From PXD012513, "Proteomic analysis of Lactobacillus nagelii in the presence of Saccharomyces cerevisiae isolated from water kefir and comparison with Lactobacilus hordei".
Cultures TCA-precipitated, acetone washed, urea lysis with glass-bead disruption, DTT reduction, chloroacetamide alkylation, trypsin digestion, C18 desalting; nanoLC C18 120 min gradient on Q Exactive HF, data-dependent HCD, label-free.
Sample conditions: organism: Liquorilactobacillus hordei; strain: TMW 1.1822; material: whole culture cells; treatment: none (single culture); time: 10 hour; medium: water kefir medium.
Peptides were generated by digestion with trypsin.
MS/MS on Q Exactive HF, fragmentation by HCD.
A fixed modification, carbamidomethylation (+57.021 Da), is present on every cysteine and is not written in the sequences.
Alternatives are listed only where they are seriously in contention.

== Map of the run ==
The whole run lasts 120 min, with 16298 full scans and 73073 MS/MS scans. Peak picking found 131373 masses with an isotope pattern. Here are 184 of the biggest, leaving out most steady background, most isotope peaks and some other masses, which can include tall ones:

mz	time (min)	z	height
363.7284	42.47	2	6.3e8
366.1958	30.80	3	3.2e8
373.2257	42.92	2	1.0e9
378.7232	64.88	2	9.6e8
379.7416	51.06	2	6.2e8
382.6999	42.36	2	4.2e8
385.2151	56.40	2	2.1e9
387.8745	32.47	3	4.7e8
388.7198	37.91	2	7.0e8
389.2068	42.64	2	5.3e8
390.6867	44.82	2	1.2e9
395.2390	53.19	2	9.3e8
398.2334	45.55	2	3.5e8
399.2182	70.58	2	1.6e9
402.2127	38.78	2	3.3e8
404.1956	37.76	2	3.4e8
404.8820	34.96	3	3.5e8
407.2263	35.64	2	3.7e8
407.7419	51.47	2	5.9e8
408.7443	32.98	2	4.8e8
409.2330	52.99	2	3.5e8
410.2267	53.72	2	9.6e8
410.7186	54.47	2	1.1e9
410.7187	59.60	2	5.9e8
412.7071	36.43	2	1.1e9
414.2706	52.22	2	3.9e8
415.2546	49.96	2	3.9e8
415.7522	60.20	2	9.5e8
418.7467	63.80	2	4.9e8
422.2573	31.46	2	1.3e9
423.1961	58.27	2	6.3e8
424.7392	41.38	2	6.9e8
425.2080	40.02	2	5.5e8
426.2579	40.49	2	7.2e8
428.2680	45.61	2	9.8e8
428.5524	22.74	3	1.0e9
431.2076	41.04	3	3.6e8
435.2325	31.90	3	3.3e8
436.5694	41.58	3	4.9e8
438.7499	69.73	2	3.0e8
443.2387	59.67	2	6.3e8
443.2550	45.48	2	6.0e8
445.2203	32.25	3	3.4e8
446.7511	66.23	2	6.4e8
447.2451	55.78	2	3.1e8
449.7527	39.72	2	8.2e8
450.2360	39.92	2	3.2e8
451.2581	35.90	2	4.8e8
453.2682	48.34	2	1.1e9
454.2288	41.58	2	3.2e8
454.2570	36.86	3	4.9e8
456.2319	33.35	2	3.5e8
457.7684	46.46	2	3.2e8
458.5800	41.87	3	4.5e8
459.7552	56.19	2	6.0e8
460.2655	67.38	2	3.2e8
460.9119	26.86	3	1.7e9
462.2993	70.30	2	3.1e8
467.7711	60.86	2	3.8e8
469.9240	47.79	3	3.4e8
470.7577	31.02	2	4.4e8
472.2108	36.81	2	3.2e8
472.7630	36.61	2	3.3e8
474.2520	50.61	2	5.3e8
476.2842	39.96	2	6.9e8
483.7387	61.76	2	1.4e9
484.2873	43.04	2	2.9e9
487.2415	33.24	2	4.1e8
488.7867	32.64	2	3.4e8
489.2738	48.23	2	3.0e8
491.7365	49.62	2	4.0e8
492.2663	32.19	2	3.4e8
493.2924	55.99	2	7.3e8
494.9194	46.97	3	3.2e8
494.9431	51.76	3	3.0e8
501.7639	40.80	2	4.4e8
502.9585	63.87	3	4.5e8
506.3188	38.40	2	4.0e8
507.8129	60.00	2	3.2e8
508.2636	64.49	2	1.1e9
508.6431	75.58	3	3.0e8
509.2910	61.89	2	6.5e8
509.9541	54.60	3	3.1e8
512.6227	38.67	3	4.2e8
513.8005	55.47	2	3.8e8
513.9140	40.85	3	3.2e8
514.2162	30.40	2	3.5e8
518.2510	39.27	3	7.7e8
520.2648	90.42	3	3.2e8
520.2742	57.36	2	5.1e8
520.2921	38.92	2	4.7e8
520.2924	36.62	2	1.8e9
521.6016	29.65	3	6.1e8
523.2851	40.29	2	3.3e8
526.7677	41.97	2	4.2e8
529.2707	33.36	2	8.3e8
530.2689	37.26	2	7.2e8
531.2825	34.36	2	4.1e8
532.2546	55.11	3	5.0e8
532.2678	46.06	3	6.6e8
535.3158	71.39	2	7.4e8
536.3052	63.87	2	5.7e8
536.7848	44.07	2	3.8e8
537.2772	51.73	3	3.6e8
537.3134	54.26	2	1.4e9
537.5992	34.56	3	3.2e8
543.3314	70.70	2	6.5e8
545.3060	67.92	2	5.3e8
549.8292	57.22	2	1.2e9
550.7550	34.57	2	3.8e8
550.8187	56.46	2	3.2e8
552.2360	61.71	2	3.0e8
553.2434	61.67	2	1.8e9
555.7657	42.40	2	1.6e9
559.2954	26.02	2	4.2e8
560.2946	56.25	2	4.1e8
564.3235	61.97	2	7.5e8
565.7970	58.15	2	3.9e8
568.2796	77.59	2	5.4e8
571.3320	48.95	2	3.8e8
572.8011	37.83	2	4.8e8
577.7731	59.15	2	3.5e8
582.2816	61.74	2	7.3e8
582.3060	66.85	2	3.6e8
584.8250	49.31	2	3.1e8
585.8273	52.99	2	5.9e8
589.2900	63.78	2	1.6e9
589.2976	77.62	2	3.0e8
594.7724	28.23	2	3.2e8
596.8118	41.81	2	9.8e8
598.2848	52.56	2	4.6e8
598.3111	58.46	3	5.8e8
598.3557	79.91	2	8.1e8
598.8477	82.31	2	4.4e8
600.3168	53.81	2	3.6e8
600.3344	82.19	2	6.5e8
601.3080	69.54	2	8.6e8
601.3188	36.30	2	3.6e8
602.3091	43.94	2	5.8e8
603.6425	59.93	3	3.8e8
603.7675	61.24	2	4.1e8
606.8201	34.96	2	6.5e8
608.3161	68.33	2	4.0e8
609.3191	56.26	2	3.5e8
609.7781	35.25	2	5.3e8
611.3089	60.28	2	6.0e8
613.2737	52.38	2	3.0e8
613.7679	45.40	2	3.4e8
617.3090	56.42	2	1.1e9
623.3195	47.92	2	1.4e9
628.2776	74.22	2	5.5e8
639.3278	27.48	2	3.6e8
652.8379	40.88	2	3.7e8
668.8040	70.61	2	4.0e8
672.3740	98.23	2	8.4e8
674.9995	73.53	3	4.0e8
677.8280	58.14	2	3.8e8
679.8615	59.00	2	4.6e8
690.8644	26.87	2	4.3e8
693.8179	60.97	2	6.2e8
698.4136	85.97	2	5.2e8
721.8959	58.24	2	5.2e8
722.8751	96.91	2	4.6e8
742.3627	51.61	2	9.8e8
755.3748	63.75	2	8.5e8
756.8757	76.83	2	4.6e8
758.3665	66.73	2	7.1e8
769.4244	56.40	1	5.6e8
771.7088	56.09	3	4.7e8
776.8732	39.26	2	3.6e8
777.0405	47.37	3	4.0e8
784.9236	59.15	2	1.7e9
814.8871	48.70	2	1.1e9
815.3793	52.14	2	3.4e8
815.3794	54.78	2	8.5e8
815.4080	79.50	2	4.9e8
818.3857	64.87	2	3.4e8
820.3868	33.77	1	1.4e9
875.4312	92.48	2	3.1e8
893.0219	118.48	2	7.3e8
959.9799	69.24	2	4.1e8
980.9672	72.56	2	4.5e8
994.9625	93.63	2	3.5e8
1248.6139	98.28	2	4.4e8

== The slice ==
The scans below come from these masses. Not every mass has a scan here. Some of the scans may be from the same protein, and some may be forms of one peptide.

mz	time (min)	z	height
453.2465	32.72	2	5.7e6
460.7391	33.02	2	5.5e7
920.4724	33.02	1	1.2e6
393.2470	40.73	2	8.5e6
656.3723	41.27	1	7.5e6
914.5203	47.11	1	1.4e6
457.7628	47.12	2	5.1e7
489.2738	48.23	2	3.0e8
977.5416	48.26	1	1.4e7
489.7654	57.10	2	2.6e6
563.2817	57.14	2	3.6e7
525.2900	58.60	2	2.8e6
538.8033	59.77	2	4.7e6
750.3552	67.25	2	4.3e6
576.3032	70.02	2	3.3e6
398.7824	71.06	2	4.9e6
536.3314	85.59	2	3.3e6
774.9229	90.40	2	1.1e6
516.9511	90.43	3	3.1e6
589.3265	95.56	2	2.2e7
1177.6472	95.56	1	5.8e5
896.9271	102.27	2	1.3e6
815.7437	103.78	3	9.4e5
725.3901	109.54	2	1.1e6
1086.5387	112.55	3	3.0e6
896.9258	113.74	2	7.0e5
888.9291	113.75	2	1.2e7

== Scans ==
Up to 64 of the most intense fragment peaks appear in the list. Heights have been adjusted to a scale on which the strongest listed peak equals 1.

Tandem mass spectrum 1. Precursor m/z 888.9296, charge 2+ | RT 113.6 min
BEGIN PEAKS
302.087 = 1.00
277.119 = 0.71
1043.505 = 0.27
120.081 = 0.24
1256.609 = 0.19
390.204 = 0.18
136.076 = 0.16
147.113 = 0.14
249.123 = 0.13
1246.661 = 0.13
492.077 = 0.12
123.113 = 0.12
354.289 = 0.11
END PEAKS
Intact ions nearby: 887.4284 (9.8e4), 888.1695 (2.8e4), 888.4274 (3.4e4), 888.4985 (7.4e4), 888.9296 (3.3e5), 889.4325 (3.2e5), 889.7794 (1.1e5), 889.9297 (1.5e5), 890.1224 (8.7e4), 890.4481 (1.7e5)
ID: FELMNVNYIDDYLK
Confidence: 0.90
Marked peaks: 147.113 is y1 +K; 1043.505 is y8; 1256.609 is y10 +NV; 277.119 is b2 +FE; 390.204 is b3 +L; 249.123 is a2; 120.081 is immonium F; 136.076 is immonium Y

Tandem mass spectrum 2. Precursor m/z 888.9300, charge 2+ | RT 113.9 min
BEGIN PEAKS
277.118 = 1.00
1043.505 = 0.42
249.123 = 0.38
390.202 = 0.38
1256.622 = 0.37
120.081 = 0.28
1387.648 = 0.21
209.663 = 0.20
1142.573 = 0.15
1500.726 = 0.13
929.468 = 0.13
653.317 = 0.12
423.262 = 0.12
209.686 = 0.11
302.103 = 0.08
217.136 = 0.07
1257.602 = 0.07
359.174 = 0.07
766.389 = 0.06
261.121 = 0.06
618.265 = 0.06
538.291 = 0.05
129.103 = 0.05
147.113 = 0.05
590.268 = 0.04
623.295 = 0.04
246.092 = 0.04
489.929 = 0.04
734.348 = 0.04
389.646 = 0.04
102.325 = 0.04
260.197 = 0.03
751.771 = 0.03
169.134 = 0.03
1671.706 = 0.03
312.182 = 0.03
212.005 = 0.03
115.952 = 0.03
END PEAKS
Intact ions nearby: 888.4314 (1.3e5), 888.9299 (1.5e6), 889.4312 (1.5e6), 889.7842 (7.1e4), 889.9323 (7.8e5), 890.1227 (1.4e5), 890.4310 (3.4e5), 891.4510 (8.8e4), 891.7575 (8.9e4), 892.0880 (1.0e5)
Same precursor as scan 1 and at about the same time. The peaks in common include that scan's b2, b3, y1, y8 and y10.
ID: FELMNVNYIDDYLK
Confidence: 0.99
Marked peaks: 147.113 is y1 +K; 260.197 is y2 +L; 423.262 is y3 +Y; 538.291 is y4 +D; 653.317 is y5 +D; 766.389 is y6 +I; 929.468 is y7 +Y; 1043.505 is y8 +N; 1142.573 is y9 +V; 1256.622 is y10 +N; 1387.648 is y11 +M; 1500.726 is y12 +L; 277.118 is b2 +FE; 390.202 is b3 +L; 734.348 is b6 +MNV; 129.103 is y1-H2O; 618.265 is b5-NH3; 249.123 is a2; 246.092 is int MN; 359.174 is int LMN; 120.081 is immonium F

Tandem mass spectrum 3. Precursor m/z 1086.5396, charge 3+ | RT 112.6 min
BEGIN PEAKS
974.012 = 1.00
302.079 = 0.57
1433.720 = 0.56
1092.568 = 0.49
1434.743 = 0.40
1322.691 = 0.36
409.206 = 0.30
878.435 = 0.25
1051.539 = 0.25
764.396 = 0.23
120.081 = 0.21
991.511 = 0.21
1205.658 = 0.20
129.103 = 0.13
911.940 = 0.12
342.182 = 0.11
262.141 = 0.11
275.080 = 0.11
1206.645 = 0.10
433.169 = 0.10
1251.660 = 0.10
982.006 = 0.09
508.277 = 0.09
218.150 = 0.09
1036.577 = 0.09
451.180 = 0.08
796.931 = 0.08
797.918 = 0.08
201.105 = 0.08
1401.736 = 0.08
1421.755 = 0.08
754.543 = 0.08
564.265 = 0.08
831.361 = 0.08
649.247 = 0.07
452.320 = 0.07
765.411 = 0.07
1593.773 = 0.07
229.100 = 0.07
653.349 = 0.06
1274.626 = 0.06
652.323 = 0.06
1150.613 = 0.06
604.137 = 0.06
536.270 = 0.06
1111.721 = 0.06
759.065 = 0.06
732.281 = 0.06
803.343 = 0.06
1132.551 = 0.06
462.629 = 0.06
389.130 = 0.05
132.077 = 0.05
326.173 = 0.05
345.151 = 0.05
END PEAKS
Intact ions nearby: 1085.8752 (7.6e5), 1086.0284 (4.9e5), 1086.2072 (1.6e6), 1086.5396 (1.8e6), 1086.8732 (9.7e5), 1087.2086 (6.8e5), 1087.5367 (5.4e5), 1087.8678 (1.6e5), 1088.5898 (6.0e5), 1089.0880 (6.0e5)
ID: GYTEIKPLIEEAGFNCPMITLNGAQVFDK isolated at M+2
Confidence: 0.85
Marked peaks: 262.141 is y2 +DK; 409.206 is y3 +F; 508.277 is y4 +V; 764.396 is y7 +GAQ; 878.435 is y8 +N; 991.511 is y9 +L; 1092.568 is y10 +T; 1205.658 is y11 +I; 1433.720 is y13 +PM; 1593.773 is y14 +C; 451.180 is b4; 564.265 is b5 +I; 1401.736 is b13; 911.940 is b16²⁺ +FNC; 129.103 is y1-H2O; 433.169 is b4-H2O; 536.270 is a5; 342.182 is int PMI; 389.130 is int CPM; 452.320 is int IKPL; 653.349 is int PLIEEA; 120.081 is immonium F

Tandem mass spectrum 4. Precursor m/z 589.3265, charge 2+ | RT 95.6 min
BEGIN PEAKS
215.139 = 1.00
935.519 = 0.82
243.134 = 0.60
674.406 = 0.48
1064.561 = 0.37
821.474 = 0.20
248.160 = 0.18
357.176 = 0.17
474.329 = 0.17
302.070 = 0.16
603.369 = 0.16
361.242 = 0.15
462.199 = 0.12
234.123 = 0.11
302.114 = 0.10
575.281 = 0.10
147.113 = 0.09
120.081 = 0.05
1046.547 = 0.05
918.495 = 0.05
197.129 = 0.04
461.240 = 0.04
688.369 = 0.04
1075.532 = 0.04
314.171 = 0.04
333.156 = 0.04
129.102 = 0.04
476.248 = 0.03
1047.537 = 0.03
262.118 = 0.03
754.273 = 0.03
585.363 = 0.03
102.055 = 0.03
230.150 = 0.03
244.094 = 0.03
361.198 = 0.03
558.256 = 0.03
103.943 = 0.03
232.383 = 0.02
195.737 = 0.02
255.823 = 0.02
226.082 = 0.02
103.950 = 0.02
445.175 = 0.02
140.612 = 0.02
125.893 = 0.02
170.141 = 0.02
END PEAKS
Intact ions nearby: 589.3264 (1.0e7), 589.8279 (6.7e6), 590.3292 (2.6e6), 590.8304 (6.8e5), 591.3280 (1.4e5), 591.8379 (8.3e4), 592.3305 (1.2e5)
ID: IENFAELLTK
Confidence: 0.99
Marked peaks: 147.113 is y1 +K; 248.160 is y2 +T; 361.242 is y3 +L; 474.329 is y4 +L; 603.369 is y5 +E; 674.406 is y6 +A; 821.474 is y7 +F; 935.519 is y8 +N; 1064.561 is y9 +E; 243.134 is b2 +IE; 357.176 is b3 +N; 575.281 is b5 +FA; 129.102 is y1-H2O; 230.150 is y2-H2O; 585.363 is y5-H2O; 918.495 is y8-NH3; 1046.547 is y9-H2O; 1047.537 is y9-NH3; 558.256 is b5-NH3; 215.139 is a2; 226.082 is int EN-H2O; 234.123 is int NF-CO; 244.094 is int EN; 262.118 is int NF; 314.171 is int AEL; 333.156 is int NFA; 461.240 is int FAEL; 462.199 is int ENFA; 102.055 is immonium E; 120.081 is immonium F

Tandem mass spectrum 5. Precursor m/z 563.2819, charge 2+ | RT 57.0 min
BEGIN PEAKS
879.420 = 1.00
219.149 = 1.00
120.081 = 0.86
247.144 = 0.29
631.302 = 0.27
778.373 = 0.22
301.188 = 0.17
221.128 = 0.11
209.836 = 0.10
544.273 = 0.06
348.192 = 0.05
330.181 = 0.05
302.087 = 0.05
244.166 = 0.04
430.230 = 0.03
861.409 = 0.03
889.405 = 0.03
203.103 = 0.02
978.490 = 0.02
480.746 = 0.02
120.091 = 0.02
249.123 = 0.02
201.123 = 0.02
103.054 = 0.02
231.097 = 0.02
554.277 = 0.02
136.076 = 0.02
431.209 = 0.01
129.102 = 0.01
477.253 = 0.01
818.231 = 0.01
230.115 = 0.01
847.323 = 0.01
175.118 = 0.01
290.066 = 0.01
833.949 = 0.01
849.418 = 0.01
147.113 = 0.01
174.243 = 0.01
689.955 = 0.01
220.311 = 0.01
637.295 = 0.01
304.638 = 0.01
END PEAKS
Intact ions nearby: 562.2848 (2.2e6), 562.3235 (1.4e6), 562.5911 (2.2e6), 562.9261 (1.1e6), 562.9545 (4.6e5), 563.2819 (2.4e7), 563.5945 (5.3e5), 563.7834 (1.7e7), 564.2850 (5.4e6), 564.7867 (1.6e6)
ID: FVTFSNEGPK
Confidence: 0.99
Marked peaks: 147.113 is y1 +K; 244.166 is y2 +P; 301.188 is y3 +G; 430.230 is y4 +E; 544.273 is y5 +N; 631.302 is y6 +S; 778.373 is y7 +F; 879.420 is y8 +T; 978.490 is y9 +V; 247.144 is b2 +FV; 348.192 is b3 +T; 129.102 is y1-H2O; 861.409 is y8-H2O; 431.209 is y8-H2O²⁺; 480.746 is y9-H2O²⁺; 330.181 is b3-H2O; 477.253 is b4-H2O; 219.149 is a2; 554.277 is precursor-H2O²⁺; 201.123 is int VT; 221.128 is int TF-CO; 249.123 is int TF; 120.081 is immonium F

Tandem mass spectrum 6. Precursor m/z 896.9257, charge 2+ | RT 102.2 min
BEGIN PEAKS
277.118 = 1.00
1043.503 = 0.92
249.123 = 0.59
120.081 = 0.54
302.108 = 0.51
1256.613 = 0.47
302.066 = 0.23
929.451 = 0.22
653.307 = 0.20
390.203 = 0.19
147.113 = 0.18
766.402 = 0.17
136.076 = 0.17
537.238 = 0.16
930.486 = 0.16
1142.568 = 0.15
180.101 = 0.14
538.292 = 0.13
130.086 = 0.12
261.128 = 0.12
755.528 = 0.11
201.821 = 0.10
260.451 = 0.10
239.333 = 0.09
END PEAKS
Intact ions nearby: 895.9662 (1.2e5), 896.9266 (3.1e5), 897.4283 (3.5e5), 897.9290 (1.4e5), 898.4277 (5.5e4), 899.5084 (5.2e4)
Against scan 2, this peptide measures about 15.99 Da heavier. The peaks in common include that scan's y1, y4, y5, y6, y7, y8, y9 and y10.
ID: FELM(+15.99)NVNYIDDYLK
Confidence: 0.99
Marked peaks: 147.113 is y1 +K; 538.292 is y4 +DYL; 653.307 is y5 +D; 766.402 is y6 +I; 929.451 is y7 +Y; 1043.503 is y8 +N; 1142.568 is y9 +V; 1256.613 is y10 +N; 277.118 is b2 +FE; 390.203 is b3 +L; 537.238 is b4 +M(+15.99); 130.086 is y1-NH3; 249.123 is a2; 261.128 is int LM(+15.99); 120.081 is immonium F; 136.076 is immonium Y

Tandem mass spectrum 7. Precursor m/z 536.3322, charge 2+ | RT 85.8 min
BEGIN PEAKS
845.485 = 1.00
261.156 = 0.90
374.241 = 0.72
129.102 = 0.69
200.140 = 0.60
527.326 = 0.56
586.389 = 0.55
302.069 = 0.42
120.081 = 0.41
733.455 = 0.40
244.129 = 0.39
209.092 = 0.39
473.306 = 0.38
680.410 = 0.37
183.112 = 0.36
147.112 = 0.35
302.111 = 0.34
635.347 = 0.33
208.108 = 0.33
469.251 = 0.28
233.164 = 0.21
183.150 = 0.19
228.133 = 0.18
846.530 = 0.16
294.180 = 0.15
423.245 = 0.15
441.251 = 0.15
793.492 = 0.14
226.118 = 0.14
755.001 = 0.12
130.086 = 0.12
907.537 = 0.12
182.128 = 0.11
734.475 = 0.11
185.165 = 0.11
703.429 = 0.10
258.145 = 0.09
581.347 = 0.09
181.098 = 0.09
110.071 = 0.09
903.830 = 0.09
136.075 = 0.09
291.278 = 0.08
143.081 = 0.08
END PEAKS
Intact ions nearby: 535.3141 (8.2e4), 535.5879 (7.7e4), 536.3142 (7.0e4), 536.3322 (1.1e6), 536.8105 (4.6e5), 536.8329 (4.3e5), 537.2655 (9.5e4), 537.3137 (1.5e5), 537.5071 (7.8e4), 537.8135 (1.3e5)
ID: QPIFLVINK
Confidence: 0.99
Marked peaks: 147.112 is y1 +K; 261.156 is y2 +N; 374.241 is y3 +I; 473.306 is y4 +V; 586.389 is y5 +L; 733.455 is y6 +F; 846.530 is y7 +I; 226.118 is b2 +QP; 129.102 is y1-H2O; 130.086 is y1-NH3; 244.129 is y2-NH3; 208.108 is b2-H2O; 209.092 is b2-NH3; 581.347 is b5-H2O; 680.410 is b6-H2O; 793.492 is b7-H2O; 907.537 is b8-H2O; 527.326 is precursor-H2O²⁺; 200.140 is int IN-CO; 228.133 is int IN; 120.081 is immonium F

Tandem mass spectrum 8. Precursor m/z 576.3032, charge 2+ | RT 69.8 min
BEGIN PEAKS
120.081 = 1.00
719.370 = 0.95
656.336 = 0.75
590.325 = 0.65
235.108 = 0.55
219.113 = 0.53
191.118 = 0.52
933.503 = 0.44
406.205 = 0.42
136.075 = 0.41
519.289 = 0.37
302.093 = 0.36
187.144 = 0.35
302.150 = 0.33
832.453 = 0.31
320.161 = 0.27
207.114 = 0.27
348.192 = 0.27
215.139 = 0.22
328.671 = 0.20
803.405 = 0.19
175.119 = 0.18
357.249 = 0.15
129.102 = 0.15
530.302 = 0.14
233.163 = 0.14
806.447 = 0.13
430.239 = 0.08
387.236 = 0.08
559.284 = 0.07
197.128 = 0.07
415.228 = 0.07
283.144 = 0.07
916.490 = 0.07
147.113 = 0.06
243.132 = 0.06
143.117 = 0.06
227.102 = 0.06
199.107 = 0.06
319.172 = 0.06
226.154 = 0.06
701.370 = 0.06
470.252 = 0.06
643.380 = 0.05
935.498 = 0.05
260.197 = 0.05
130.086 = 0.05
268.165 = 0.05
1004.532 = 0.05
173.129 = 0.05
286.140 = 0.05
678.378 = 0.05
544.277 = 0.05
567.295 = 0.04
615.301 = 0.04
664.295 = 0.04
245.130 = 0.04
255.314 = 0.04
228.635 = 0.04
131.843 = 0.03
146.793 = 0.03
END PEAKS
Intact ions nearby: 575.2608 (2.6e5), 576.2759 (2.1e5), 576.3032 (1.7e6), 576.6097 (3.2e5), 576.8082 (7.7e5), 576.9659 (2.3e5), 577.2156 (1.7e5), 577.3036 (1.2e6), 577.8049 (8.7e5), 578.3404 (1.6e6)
ID: FATLEAISSGR
Confidence: 0.99
Marked peaks: 175.119 is y1 +R; 319.172 is y3 +SG; 406.205 is y4 +S; 519.289 is y5 +I; 590.325 is y6 +A; 719.370 is y7 +E; 832.453 is y8 +L; 933.503 is y9 +T; 1004.532 is y10 +A; 219.113 is b2 +FA; 320.161 is b3 +T; 302.150 is b3-H2O; 544.277 is b5-H2O; 191.118 is a2; 187.144 is int TL-CO; 197.128 is int TL-H2O; 215.139 is int TL; 243.132 is int LE; 120.081 is immonium F

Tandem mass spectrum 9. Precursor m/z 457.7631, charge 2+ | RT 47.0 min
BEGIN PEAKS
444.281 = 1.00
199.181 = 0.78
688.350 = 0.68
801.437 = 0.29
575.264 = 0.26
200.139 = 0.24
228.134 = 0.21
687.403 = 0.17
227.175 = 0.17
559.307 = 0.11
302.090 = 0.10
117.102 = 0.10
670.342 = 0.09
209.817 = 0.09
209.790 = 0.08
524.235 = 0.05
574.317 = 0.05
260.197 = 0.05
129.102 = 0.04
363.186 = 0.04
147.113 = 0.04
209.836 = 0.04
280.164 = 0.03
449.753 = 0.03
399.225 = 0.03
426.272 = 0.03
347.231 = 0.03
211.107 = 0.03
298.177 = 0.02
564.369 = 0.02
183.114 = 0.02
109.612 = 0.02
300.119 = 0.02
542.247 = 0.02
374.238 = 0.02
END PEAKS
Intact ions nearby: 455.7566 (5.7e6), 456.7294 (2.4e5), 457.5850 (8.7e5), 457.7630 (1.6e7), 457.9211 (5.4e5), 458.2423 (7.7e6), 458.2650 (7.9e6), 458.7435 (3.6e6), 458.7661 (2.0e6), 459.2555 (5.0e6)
ID: IIEDPSIK
Confidence: 0.99
Marked peaks: 147.113 is y1 +K; 260.197 is y2 +I; 347.231 is y3 +S; 444.281 is y4 +P; 559.307 is y5 +D; 688.350 is y6 +E; 801.437 is y7 +I; 227.175 is b2 +II; 129.102 is y1-H2O; 426.272 is y4-H2O; 670.342 is y6-H2O; 199.181 is a2; 280.164 is int PSI-H2O; 298.177 is int PSI; 300.119 is int DPS

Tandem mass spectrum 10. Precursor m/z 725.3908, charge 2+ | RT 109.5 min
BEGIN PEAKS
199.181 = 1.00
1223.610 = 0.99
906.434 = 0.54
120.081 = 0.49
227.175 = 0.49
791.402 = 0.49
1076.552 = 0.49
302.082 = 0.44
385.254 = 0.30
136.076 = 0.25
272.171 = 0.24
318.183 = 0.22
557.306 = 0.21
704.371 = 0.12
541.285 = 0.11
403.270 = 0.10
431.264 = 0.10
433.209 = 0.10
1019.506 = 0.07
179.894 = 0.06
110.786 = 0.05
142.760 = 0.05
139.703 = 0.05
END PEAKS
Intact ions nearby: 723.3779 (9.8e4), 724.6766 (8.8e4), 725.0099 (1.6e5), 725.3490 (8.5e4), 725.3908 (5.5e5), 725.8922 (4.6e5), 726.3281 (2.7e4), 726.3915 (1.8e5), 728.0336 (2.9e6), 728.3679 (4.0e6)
ID: IIFGLDSFGDIPR
Confidence: 0.99
Marked peaks: 272.171 is y2 +PR; 385.254 is y3 +I; 557.306 is y5 +GD; 704.371 is y6 +F; 791.402 is y7 +S; 906.434 is y8 +D; 1019.506 is y9 +L; 1223.610 is y11 +FG; 227.175 is b2 +II; 431.264 is b4 +FG; 199.181 is a2; 403.270 is a4; 318.183 is int IFG; 433.209 is int FGLD; 120.081 is immonium F

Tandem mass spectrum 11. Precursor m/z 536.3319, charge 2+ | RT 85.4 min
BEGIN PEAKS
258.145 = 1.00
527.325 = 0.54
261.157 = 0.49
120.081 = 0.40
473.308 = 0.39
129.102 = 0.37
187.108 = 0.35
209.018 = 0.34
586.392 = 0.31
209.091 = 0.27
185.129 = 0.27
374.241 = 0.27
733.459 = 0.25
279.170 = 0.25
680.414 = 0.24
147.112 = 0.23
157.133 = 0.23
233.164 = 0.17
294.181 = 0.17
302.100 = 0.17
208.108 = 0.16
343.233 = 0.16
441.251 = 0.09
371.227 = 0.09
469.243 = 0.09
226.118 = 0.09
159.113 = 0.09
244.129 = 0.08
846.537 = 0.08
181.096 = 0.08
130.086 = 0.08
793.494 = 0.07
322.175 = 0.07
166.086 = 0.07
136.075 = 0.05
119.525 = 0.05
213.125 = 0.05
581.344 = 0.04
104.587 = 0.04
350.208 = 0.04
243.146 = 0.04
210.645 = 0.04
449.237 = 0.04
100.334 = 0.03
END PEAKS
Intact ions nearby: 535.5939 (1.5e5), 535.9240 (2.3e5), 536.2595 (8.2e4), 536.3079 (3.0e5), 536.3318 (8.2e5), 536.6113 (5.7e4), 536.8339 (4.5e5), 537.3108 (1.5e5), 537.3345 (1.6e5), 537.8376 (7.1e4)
The same precursor as scan 7 and at about the same time. Recurring here: scan 7's b2, y1, y2, y3, y4, y5, y6 and y7.
ID: QPIFLVINK
Confidence: 0.99
Marked peaks: 147.112 is y1 +K; 261.157 is y2 +N; 374.241 is y3 +I; 473.308 is y4 +V; 586.392 is y5 +L; 733.459 is y6 +F; 846.537 is y7 +I; 226.118 is b2 +QP; 129.102 is y1-H2O; 130.086 is y1-NH3; 243.146 is y2-H2O; 244.129 is y2-NH3; 208.108 is b2-H2O; 209.091 is b2-NH3; 322.175 is b3-NH3; 469.243 is b4-NH3; 581.344 is b5-H2O; 680.414 is b6-H2O; 793.494 is b7-H2O; 527.325 is precursor-H2O²⁺; 120.081 is immonium F

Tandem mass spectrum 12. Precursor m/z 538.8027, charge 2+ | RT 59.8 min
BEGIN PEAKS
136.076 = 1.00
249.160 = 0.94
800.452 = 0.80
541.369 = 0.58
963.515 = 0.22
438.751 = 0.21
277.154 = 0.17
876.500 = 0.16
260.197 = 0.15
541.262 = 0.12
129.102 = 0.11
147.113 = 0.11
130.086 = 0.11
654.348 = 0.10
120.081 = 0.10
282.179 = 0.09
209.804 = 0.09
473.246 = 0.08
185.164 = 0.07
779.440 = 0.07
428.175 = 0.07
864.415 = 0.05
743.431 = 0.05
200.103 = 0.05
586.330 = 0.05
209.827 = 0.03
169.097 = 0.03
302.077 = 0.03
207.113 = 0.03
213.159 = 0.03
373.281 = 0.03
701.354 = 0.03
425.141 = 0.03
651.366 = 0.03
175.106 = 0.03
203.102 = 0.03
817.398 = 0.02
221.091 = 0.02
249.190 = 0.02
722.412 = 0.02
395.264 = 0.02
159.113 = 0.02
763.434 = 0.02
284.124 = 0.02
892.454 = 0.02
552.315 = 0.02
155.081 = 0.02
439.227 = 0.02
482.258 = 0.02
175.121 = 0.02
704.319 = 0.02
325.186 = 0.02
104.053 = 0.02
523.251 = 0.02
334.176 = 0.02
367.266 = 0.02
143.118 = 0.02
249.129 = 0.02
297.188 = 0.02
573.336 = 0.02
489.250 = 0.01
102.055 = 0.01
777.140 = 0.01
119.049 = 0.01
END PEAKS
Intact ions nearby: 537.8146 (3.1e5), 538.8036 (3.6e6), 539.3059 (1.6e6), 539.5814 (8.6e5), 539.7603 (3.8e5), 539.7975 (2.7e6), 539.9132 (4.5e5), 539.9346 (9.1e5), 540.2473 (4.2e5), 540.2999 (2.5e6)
ID: SIPGGEYILK
Confidence: 0.98
Marked peaks: 147.113 is y1 +K; 260.197 is y2 +L; 373.281 is y3 +I; 722.412 is y6 +GEY; 779.440 is y7 +G; 876.500 is y8 +P; 438.751 is y8²⁺; 541.262 is b6; 704.319 is b7 +Y; 817.398 is b8 +I; 129.102 is y1-H2O; 130.086 is y1-NH3; 523.251 is b6-H2O; 325.186 is int IPGG; 102.055 is immonium E; 136.076 is immonium Y

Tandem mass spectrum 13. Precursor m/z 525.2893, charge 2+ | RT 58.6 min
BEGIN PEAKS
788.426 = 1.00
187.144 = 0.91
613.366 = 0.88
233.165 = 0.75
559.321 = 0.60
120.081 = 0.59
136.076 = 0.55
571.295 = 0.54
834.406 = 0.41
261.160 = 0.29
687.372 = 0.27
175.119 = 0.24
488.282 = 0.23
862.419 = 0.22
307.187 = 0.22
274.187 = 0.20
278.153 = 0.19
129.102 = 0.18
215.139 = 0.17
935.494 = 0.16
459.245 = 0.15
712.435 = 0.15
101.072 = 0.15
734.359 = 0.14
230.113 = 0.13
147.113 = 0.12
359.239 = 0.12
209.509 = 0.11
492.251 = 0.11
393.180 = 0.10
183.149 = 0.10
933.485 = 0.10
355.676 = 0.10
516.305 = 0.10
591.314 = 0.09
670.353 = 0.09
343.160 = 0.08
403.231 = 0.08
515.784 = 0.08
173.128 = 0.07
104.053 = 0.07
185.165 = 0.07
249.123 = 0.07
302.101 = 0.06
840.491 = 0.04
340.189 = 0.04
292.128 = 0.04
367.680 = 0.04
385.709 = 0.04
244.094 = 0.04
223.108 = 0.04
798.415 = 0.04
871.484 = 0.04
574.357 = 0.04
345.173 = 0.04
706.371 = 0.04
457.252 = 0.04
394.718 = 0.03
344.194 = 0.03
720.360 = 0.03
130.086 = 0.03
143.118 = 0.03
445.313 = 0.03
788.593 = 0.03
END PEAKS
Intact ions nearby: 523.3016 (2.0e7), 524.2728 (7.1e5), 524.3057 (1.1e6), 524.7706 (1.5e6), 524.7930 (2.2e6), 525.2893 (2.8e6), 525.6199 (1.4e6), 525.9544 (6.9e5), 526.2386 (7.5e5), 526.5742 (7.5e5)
ID: LFTQAEAIR isolated at M+1
Confidence: 0.90
Marked peaks: 175.119 is y1 +R; 359.239 is y3 +AI; 488.282 is y4 +E; 559.321 is y5 +A; 687.372 is y6 +Q; 344.194 is y6²⁺; 788.426 is y7 +T; 394.718 is y7²⁺; 935.494 is y8 +F; 261.160 is b2 +LF; 670.353 is y6-NH3; 385.709 is y7-H2O²⁺; 459.245 is y8-H2O²⁺; 233.165 is a2; 515.784 is precursor-H2O²⁺; 101.072 is immonium Q; 120.081 is immonium F

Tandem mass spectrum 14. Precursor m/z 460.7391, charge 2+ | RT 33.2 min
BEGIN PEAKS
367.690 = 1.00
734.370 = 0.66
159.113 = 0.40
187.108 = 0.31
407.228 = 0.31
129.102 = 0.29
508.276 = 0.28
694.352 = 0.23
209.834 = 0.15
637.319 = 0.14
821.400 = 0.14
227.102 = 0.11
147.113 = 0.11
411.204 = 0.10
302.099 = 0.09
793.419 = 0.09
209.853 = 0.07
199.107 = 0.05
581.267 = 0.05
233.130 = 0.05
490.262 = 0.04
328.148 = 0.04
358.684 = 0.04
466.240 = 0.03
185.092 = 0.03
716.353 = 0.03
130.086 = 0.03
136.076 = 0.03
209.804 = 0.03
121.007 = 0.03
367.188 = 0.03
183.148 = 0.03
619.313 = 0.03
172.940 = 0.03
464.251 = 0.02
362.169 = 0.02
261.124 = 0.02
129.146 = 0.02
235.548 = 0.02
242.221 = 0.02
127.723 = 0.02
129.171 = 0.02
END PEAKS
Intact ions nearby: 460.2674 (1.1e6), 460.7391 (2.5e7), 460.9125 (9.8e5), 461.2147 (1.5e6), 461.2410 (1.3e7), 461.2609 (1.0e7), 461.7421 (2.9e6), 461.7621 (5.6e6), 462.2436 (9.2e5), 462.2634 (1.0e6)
ID: VSPETPYK
Confidence: 0.99
Marked peaks: 147.113 is y1 +K; 407.228 is y3 +PY; 508.276 is y4 +T; 637.319 is y5 +E; 734.370 is y6 +P; 367.690 is y6²⁺; 821.400 is y7 +S; 411.204 is y7²⁺; 187.108 is b2 +VS; 129.102 is y1-H2O; 130.086 is y1-NH3; 490.262 is y4-H2O; 619.313 is y5-H2O; 358.684 is y6-H2O²⁺; 159.113 is a2; 185.092 is int SP; 199.107 is int TP; 227.102 is int PE; 233.130 is int PY-CO; 261.124 is int PY; 328.148 is int PET; 362.169 is int TPY; 136.076 is immonium Y

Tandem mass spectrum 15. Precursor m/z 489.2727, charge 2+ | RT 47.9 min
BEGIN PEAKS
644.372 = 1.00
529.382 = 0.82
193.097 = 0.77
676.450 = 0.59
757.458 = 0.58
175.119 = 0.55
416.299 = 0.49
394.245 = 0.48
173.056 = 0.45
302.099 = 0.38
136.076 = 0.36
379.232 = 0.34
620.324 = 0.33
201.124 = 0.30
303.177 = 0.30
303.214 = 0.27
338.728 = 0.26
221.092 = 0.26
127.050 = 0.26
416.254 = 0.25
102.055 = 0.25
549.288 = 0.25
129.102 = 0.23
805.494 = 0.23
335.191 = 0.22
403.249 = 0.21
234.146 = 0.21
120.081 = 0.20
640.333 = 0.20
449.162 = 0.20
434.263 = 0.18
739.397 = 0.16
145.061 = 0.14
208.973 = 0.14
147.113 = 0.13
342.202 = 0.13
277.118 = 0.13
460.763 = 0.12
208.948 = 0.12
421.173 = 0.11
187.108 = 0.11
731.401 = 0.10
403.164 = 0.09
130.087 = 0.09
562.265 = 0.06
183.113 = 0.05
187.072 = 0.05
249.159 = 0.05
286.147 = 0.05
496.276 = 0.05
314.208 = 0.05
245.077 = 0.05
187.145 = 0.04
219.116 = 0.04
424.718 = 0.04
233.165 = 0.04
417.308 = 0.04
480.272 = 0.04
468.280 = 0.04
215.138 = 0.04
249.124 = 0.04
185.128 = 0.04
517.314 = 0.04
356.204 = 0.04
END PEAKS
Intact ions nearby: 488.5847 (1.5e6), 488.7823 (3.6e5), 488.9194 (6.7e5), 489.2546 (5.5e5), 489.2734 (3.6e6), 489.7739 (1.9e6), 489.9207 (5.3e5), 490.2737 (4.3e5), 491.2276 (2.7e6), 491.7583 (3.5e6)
ID: GDEFIIKR
Confidence: 0.99
Marked peaks: 175.119 is y1 +R; 303.214 is y2 +K; 416.299 is y3 +I; 529.382 is y4 +I; 676.450 is y5 +F; 338.728 is y5²⁺; 805.494 is y6 +E; 403.249 is y6²⁺; 460.763 is y7²⁺ +D; 173.056 is b2 +GD; 302.099 is b3 +E; 449.162 is b4 +F; 394.245 is y6-H2O²⁺; 145.061 is a2; 421.173 is a4; 480.272 is precursor-H2O²⁺; 102.055 is immonium E; 120.081 is immonium F

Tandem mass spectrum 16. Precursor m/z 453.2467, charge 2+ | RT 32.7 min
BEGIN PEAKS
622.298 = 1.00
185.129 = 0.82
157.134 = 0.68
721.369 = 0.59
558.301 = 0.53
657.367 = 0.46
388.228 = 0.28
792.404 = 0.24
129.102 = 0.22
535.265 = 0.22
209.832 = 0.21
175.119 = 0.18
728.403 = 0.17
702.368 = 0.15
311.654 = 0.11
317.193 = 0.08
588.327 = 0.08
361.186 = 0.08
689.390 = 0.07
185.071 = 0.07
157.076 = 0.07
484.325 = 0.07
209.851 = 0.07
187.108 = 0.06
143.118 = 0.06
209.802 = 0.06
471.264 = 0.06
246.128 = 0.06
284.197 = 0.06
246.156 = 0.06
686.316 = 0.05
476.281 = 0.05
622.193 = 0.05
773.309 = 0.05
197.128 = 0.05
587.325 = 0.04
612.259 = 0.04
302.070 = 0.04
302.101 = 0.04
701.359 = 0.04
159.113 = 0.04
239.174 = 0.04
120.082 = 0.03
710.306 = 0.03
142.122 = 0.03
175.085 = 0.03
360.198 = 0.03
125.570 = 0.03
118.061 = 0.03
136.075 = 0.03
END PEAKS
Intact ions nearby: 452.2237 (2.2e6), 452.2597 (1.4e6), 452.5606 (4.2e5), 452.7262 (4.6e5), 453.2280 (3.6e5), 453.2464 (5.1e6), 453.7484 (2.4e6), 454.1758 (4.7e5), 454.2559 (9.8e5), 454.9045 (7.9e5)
ID: LAVSM(+15.99)AAAR
Confidence: 0.99
Marked peaks: 175.119 is y1 +R; 246.156 is y2 +A; 317.193 is y3 +A; 388.228 is y4 +A; 535.265 is y5 +M(+15.99); 622.298 is y6 +S; 311.654 is y6²⁺; 721.369 is y7 +V; 361.186 is y7²⁺; 792.404 is y8 +A; 185.129 is b2 +LA; 284.197 is b3 +V; 471.264 is y5-CH4SO; 558.301 is y6-CH4SO; 657.367 is y7-CH4SO; 728.403 is y8-CH4SO; 157.134 is a2; 159.113 is int VS-CO; 187.108 is int VS

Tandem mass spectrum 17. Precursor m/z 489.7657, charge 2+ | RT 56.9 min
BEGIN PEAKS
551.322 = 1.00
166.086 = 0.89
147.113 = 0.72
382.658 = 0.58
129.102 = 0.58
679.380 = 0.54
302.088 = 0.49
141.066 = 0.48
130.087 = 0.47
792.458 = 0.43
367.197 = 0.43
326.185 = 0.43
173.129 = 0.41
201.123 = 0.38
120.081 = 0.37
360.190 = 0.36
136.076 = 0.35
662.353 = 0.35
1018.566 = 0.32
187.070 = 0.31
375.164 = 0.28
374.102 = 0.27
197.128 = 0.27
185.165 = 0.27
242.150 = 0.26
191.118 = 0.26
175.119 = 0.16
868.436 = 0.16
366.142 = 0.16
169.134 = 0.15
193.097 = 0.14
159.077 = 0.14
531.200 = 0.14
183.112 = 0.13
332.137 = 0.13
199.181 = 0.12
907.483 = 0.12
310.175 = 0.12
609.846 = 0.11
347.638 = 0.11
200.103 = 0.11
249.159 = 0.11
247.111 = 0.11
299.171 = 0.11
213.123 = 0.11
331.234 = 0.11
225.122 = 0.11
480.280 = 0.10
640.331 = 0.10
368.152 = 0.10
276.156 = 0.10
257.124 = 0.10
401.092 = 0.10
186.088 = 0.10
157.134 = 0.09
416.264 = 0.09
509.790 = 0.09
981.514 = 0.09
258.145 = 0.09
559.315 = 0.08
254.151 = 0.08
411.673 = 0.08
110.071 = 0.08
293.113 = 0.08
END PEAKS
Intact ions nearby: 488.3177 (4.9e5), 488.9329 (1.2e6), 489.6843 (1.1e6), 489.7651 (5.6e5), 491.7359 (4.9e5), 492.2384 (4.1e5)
ID: ADLQALGYK
Confidence: 0.99
Marked peaks: 147.113 is y1 +K; 310.175 is y2 +Y; 367.197 is y3 +G; 480.280 is y4 +L; 551.322 is y5 +A; 679.380 is y6 +Q; 792.458 is y7 +L; 907.483 is y8 +D; 187.070 is b2 +AD; 129.102 is y1-H2O; 130.087 is y1-NH3; 662.353 is y6-NH3; 159.077 is a2; 242.150 is int ALG; 136.076 is immonium Y

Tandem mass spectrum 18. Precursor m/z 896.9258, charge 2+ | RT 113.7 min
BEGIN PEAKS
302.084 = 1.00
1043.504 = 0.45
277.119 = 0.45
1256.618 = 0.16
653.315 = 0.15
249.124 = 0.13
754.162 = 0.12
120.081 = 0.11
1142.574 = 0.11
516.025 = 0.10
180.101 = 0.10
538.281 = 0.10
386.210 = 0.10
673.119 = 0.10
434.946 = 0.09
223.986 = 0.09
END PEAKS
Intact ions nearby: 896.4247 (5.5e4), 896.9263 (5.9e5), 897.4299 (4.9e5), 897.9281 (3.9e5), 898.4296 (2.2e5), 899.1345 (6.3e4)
Same precursor as scan 6, but 12 min later. The peaks in common include that scan's b2, y5, y8, y9 and y10.
ID: FELM(+15.99)NVNYIDDYLK
Confidence: 0.90
Marked peaks: 653.315 is y5; 1043.504 is y8 +NYI; 1142.574 is y9 +V; 1256.618 is y10 +N; 277.119 is b2 +FE; 249.124 is a2; 120.081 is immonium F

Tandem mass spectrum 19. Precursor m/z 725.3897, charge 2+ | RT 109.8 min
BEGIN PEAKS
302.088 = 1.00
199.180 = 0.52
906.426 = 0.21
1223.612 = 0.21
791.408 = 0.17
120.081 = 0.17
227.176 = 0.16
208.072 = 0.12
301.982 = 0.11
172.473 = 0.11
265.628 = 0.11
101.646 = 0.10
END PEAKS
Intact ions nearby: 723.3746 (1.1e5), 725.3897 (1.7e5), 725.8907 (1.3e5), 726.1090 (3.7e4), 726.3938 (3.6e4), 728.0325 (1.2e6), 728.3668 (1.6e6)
The same precursor as scan 10 and at about the same time. The peaks in common include that scan's b2, y7, y8 and y11.
ID: IIFGLDSFGDIPR
Confidence: 0.90
Marked peaks: 791.408 is y7; 906.426 is y8 +D; 1223.612 is y11 +FGL; 227.176 is b2 +II; 199.180 is a2; 120.081 is immonium F

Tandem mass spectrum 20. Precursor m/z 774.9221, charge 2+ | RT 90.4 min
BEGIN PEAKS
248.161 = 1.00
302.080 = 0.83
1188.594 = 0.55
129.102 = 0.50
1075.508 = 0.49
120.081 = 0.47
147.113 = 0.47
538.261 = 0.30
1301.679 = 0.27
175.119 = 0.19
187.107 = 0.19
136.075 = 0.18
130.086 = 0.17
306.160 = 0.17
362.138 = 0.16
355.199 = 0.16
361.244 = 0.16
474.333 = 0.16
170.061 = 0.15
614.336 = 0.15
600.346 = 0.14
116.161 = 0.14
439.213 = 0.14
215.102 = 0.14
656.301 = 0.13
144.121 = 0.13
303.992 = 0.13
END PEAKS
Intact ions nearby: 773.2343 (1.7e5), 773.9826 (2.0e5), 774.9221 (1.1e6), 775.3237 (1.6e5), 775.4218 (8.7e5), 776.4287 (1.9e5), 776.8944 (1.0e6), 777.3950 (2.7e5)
Compared with scan 4, the neutral mass is about 371.19 Da heavier. The peaks in common include scan 4's y1, y2, y3 and y4. Moved by the same mass: that scan's b2 to 614.336 (b5 here).
ID: TNRIENFAELLTK
Confidence: 0.90
Marked peaks: 147.113 is y1 +K; 248.161 is y2 +T; 361.244 is y3 +L; 474.333 is y4 +L; 614.336 is b5; 1075.508 is b9; 538.261 is b9²⁺; 1188.594 is b10 +L; 1301.679 is b11 +L; 129.102 is y1-H2O; 130.086 is y1-NH3; 120.081 is immonium F

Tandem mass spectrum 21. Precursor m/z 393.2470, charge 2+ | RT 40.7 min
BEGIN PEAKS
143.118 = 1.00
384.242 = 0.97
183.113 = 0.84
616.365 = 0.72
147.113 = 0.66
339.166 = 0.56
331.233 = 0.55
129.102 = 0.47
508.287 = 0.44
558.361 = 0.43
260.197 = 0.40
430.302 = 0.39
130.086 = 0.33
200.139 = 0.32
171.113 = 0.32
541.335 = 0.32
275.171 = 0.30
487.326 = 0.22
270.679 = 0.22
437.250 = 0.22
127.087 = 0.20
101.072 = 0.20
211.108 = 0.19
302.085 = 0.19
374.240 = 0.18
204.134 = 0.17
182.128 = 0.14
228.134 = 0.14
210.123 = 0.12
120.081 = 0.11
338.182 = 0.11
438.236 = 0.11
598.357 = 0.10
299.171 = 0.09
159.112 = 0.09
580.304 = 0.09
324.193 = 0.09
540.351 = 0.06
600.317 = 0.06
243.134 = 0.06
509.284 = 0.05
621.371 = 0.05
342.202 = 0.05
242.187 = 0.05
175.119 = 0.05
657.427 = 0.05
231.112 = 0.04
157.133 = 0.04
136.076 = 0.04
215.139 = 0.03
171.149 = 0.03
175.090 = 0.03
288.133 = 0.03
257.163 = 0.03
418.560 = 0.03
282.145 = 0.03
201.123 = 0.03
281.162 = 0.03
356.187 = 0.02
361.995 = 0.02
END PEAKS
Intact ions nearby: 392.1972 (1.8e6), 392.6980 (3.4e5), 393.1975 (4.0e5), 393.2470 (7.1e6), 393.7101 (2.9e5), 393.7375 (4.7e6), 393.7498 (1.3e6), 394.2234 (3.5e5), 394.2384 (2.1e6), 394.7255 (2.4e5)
ID: QVQVALK
Confidence: 0.99
Marked peaks: 147.113 is y1 +K; 260.197 is y2 +L; 331.233 is y3 +A; 430.302 is y4 +V; 558.361 is y5 +Q; 657.427 is y6 +V; 228.134 is b2 +QV; 129.102 is y1-H2O; 130.086 is y1-NH3; 242.187 is y2-H2O; 541.335 is y5-NH3; 210.123 is b2-H2O; 211.108 is b2-NH3; 338.182 is b3-H2O; 339.166 is b3-NH3; 437.250 is b4-H2O; 438.236 is b4-NH3; 508.287 is b5-H2O; 621.371 is b6-H2O; 101.072 is a1; 200.139 is a2; 384.242 is precursor-H2O²⁺; 143.118 is int VA-CO; 171.113 is int VA; 299.171 is int QVA

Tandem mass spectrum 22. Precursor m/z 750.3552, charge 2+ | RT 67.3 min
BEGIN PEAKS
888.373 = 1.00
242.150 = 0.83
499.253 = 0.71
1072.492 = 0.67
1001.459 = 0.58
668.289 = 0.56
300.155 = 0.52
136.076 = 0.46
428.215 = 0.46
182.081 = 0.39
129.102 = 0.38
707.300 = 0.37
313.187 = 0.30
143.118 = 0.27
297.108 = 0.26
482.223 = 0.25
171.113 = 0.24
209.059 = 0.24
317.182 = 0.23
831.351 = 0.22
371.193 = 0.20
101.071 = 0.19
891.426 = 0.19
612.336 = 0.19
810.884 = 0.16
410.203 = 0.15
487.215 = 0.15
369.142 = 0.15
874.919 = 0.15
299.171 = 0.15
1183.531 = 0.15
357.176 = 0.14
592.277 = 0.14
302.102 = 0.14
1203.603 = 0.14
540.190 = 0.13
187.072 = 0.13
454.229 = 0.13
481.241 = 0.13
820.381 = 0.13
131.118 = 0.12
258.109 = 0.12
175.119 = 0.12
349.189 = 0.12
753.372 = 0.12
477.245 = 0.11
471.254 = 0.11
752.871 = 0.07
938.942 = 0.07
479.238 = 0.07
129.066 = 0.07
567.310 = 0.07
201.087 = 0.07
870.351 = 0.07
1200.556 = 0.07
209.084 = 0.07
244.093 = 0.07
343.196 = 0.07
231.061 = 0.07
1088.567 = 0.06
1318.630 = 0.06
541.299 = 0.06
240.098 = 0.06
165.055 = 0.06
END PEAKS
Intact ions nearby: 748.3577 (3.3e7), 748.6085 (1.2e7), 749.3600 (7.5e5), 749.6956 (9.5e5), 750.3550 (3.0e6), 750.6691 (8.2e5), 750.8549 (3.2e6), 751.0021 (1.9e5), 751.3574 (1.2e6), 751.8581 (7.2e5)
Compared with scan 17, the neutral mass is about 521.18 Da heavier. Recurring here: that scan's b2. Moved by the same mass: scan 17's y1 to 668.289 (y5 here), y2 to 831.351 (y6 here), y3 to 888.373 (y7 here), y4 to 1001.459 (y8 here), y5 to 1072.492 (y9 here).
ID: ADLQALGYKQDDY
Confidence: 0.99
Marked peaks: 182.081 is y1 +Y; 297.108 is y2 +D; 540.190 is y4 +QD; 668.289 is y5 +K; 831.351 is y6 +Y; 888.373 is y7 +G; 1001.459 is y8 +L; 1072.492 is y9 +A; 1200.556 is y10 +Q; 187.072 is b2 +AD; 300.155 is b3 +L; 428.215 is b4 +Q; 499.253 is b5 +A; 612.336 is b6 +L; 1088.567 is b10; 1203.603 is b11 +D; 1318.630 is b12 +D; 1183.531 is y10-NH3; 410.203 is b4-H2O; 481.241 is b5-H2O; 482.223 is b5-NH3; 471.254 is a5; 143.118 is int LG-CO; 171.113 is int LG; 231.061 is int DD; 242.150 is int LQ; 244.093 is int QD; 313.187 is int LQA; 349.189 is int GYK; 357.176 is int DLQ; 477.245 is int GYKQ; 487.215 is int KQDD; 101.071 is immonium Q; 136.076 is immonium Y

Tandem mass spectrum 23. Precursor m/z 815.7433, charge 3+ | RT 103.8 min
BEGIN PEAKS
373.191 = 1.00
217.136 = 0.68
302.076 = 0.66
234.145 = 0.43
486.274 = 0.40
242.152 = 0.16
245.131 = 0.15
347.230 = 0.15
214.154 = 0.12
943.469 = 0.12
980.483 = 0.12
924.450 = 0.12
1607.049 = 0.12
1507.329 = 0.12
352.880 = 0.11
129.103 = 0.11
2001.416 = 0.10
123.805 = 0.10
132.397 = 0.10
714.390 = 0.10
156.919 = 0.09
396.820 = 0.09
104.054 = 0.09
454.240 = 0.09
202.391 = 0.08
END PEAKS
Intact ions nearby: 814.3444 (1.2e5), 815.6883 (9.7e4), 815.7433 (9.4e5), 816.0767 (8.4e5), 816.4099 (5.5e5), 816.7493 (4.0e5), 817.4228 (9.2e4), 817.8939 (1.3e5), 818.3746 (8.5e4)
ID: MIQIIASDMDGTLLNDHMVISK
Confidence: 0.90
Marked peaks: 234.145 is y2 +SK; 347.230 is y3 +I; 714.390 is y6 +HMV; 943.469 is y8 +ND; 980.483 is y18²⁺; 245.131 is b2 +MI; 373.191 is b3 +Q; 486.274 is b4 +I; 129.103 is y1-H2O; 217.136 is a2; 214.154 is int IQ-CO; 242.152 is int IQ; 104.054 is immonium M

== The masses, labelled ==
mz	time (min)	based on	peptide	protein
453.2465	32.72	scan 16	LAVSM(+15.99)AAAR	HAD family hydrolase (A0A3Q8C8Y8)
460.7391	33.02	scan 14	VSPETPYK	HAD family hydrolase (A0A3Q8C8Y8)
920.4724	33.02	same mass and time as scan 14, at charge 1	VSPETPYK	HAD family hydrolase (A0A3Q8C8Y8)
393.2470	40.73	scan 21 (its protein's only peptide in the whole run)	QVQVALK	Methionine ABC transporter permease (A0A3Q8CLK6) (rests on one peptide)
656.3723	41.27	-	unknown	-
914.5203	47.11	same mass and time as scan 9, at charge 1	IIEDPSIK	HAD family hydrolase (A0A3Q8C8Y8)
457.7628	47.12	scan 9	IIEDPSIK	HAD family hydrolase (A0A3Q8C8Y8)
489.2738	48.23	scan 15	GDEFIIKR	era
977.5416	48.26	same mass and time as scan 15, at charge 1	GDEFIIKR	era
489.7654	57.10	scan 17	ADLQALGYK	era
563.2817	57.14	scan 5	FVTFSNEGPK	HAD family hydrolase (A0A3Q8C8Y8)
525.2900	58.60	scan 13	LFTQAEAIR isolated at M+1	Luciferase (A0A3S6QR67)
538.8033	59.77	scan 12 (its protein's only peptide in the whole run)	SIPGGEYILK	Sugar lyase (A0A3Q8CBE4) (rests on one peptide)
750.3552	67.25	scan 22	ADLQALGYKQDDY	era
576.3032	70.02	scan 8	FATLEAISSGR	Luciferase (A0A3S6QR67)
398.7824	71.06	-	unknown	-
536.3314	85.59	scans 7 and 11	QPIFLVINK	era
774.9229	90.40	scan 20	TNRIENFAELLTK	HAD family hydrolase (A0A3Q8C8Y8)
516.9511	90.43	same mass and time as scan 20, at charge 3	TNRIENFAELLTK	HAD family hydrolase (A0A3Q8C8Y8)
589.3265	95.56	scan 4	IENFAELLTK	HAD family hydrolase (A0A3Q8C8Y8)
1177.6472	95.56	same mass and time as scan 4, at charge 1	IENFAELLTK	HAD family hydrolase (A0A3Q8C8Y8)
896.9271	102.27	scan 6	FELM(+15.99)NVNYIDDYLK	HAD family hydrolase (A0A3Q8C8Y8)
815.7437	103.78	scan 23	MIQIIASDMDGTLLNDHMVISK	HAD family hydrolase (A0A3Q8C8Y8)
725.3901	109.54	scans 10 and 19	IIFGLDSFGDIPR	Luciferase (A0A3S6QR67)
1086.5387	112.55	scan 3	GYTEIKPLIEEAGFNCPMITLNGAQVFDK isolated at M+2	HAD family hydrolase (A0A3Q8C8Y8)
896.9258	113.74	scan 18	FELM(+15.99)NVNYIDDYLK	HAD family hydrolase (A0A3Q8C8Y8)
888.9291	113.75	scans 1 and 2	FELMNVNYIDDYLK	HAD family hydrolase (A0A3Q8C8Y8)

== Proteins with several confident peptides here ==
- Scans 1, 2, 3, 4, 5, 6, 9, 14, 16, 18, 20 and 23: 9 peptides of HAD family hydrolase (BSQ49_03215, A0A3Q8C8Y8, Liquorilactobacillus hordei). These scans cover residues 1-22, 45-73, 116-167 and 171-180 of its 288 residues.
- Scans 7, 11, 15, 17 and 22: 4 peptides of GTPase Era (era, A0A3S6QUJ4, Liquorilactobacillus hordei). These scans cover residues 103-110, 116-124 and 288-300 of its 300 residues.
- Scans 8, 10, 13 and 19: 3 peptides of Luciferase (BSQ49_00515, A0A3S6QR67, Liquorilactobacillus hordei). These scans cover residues 7-19, 25-33 and 100-110 of its 347 residues.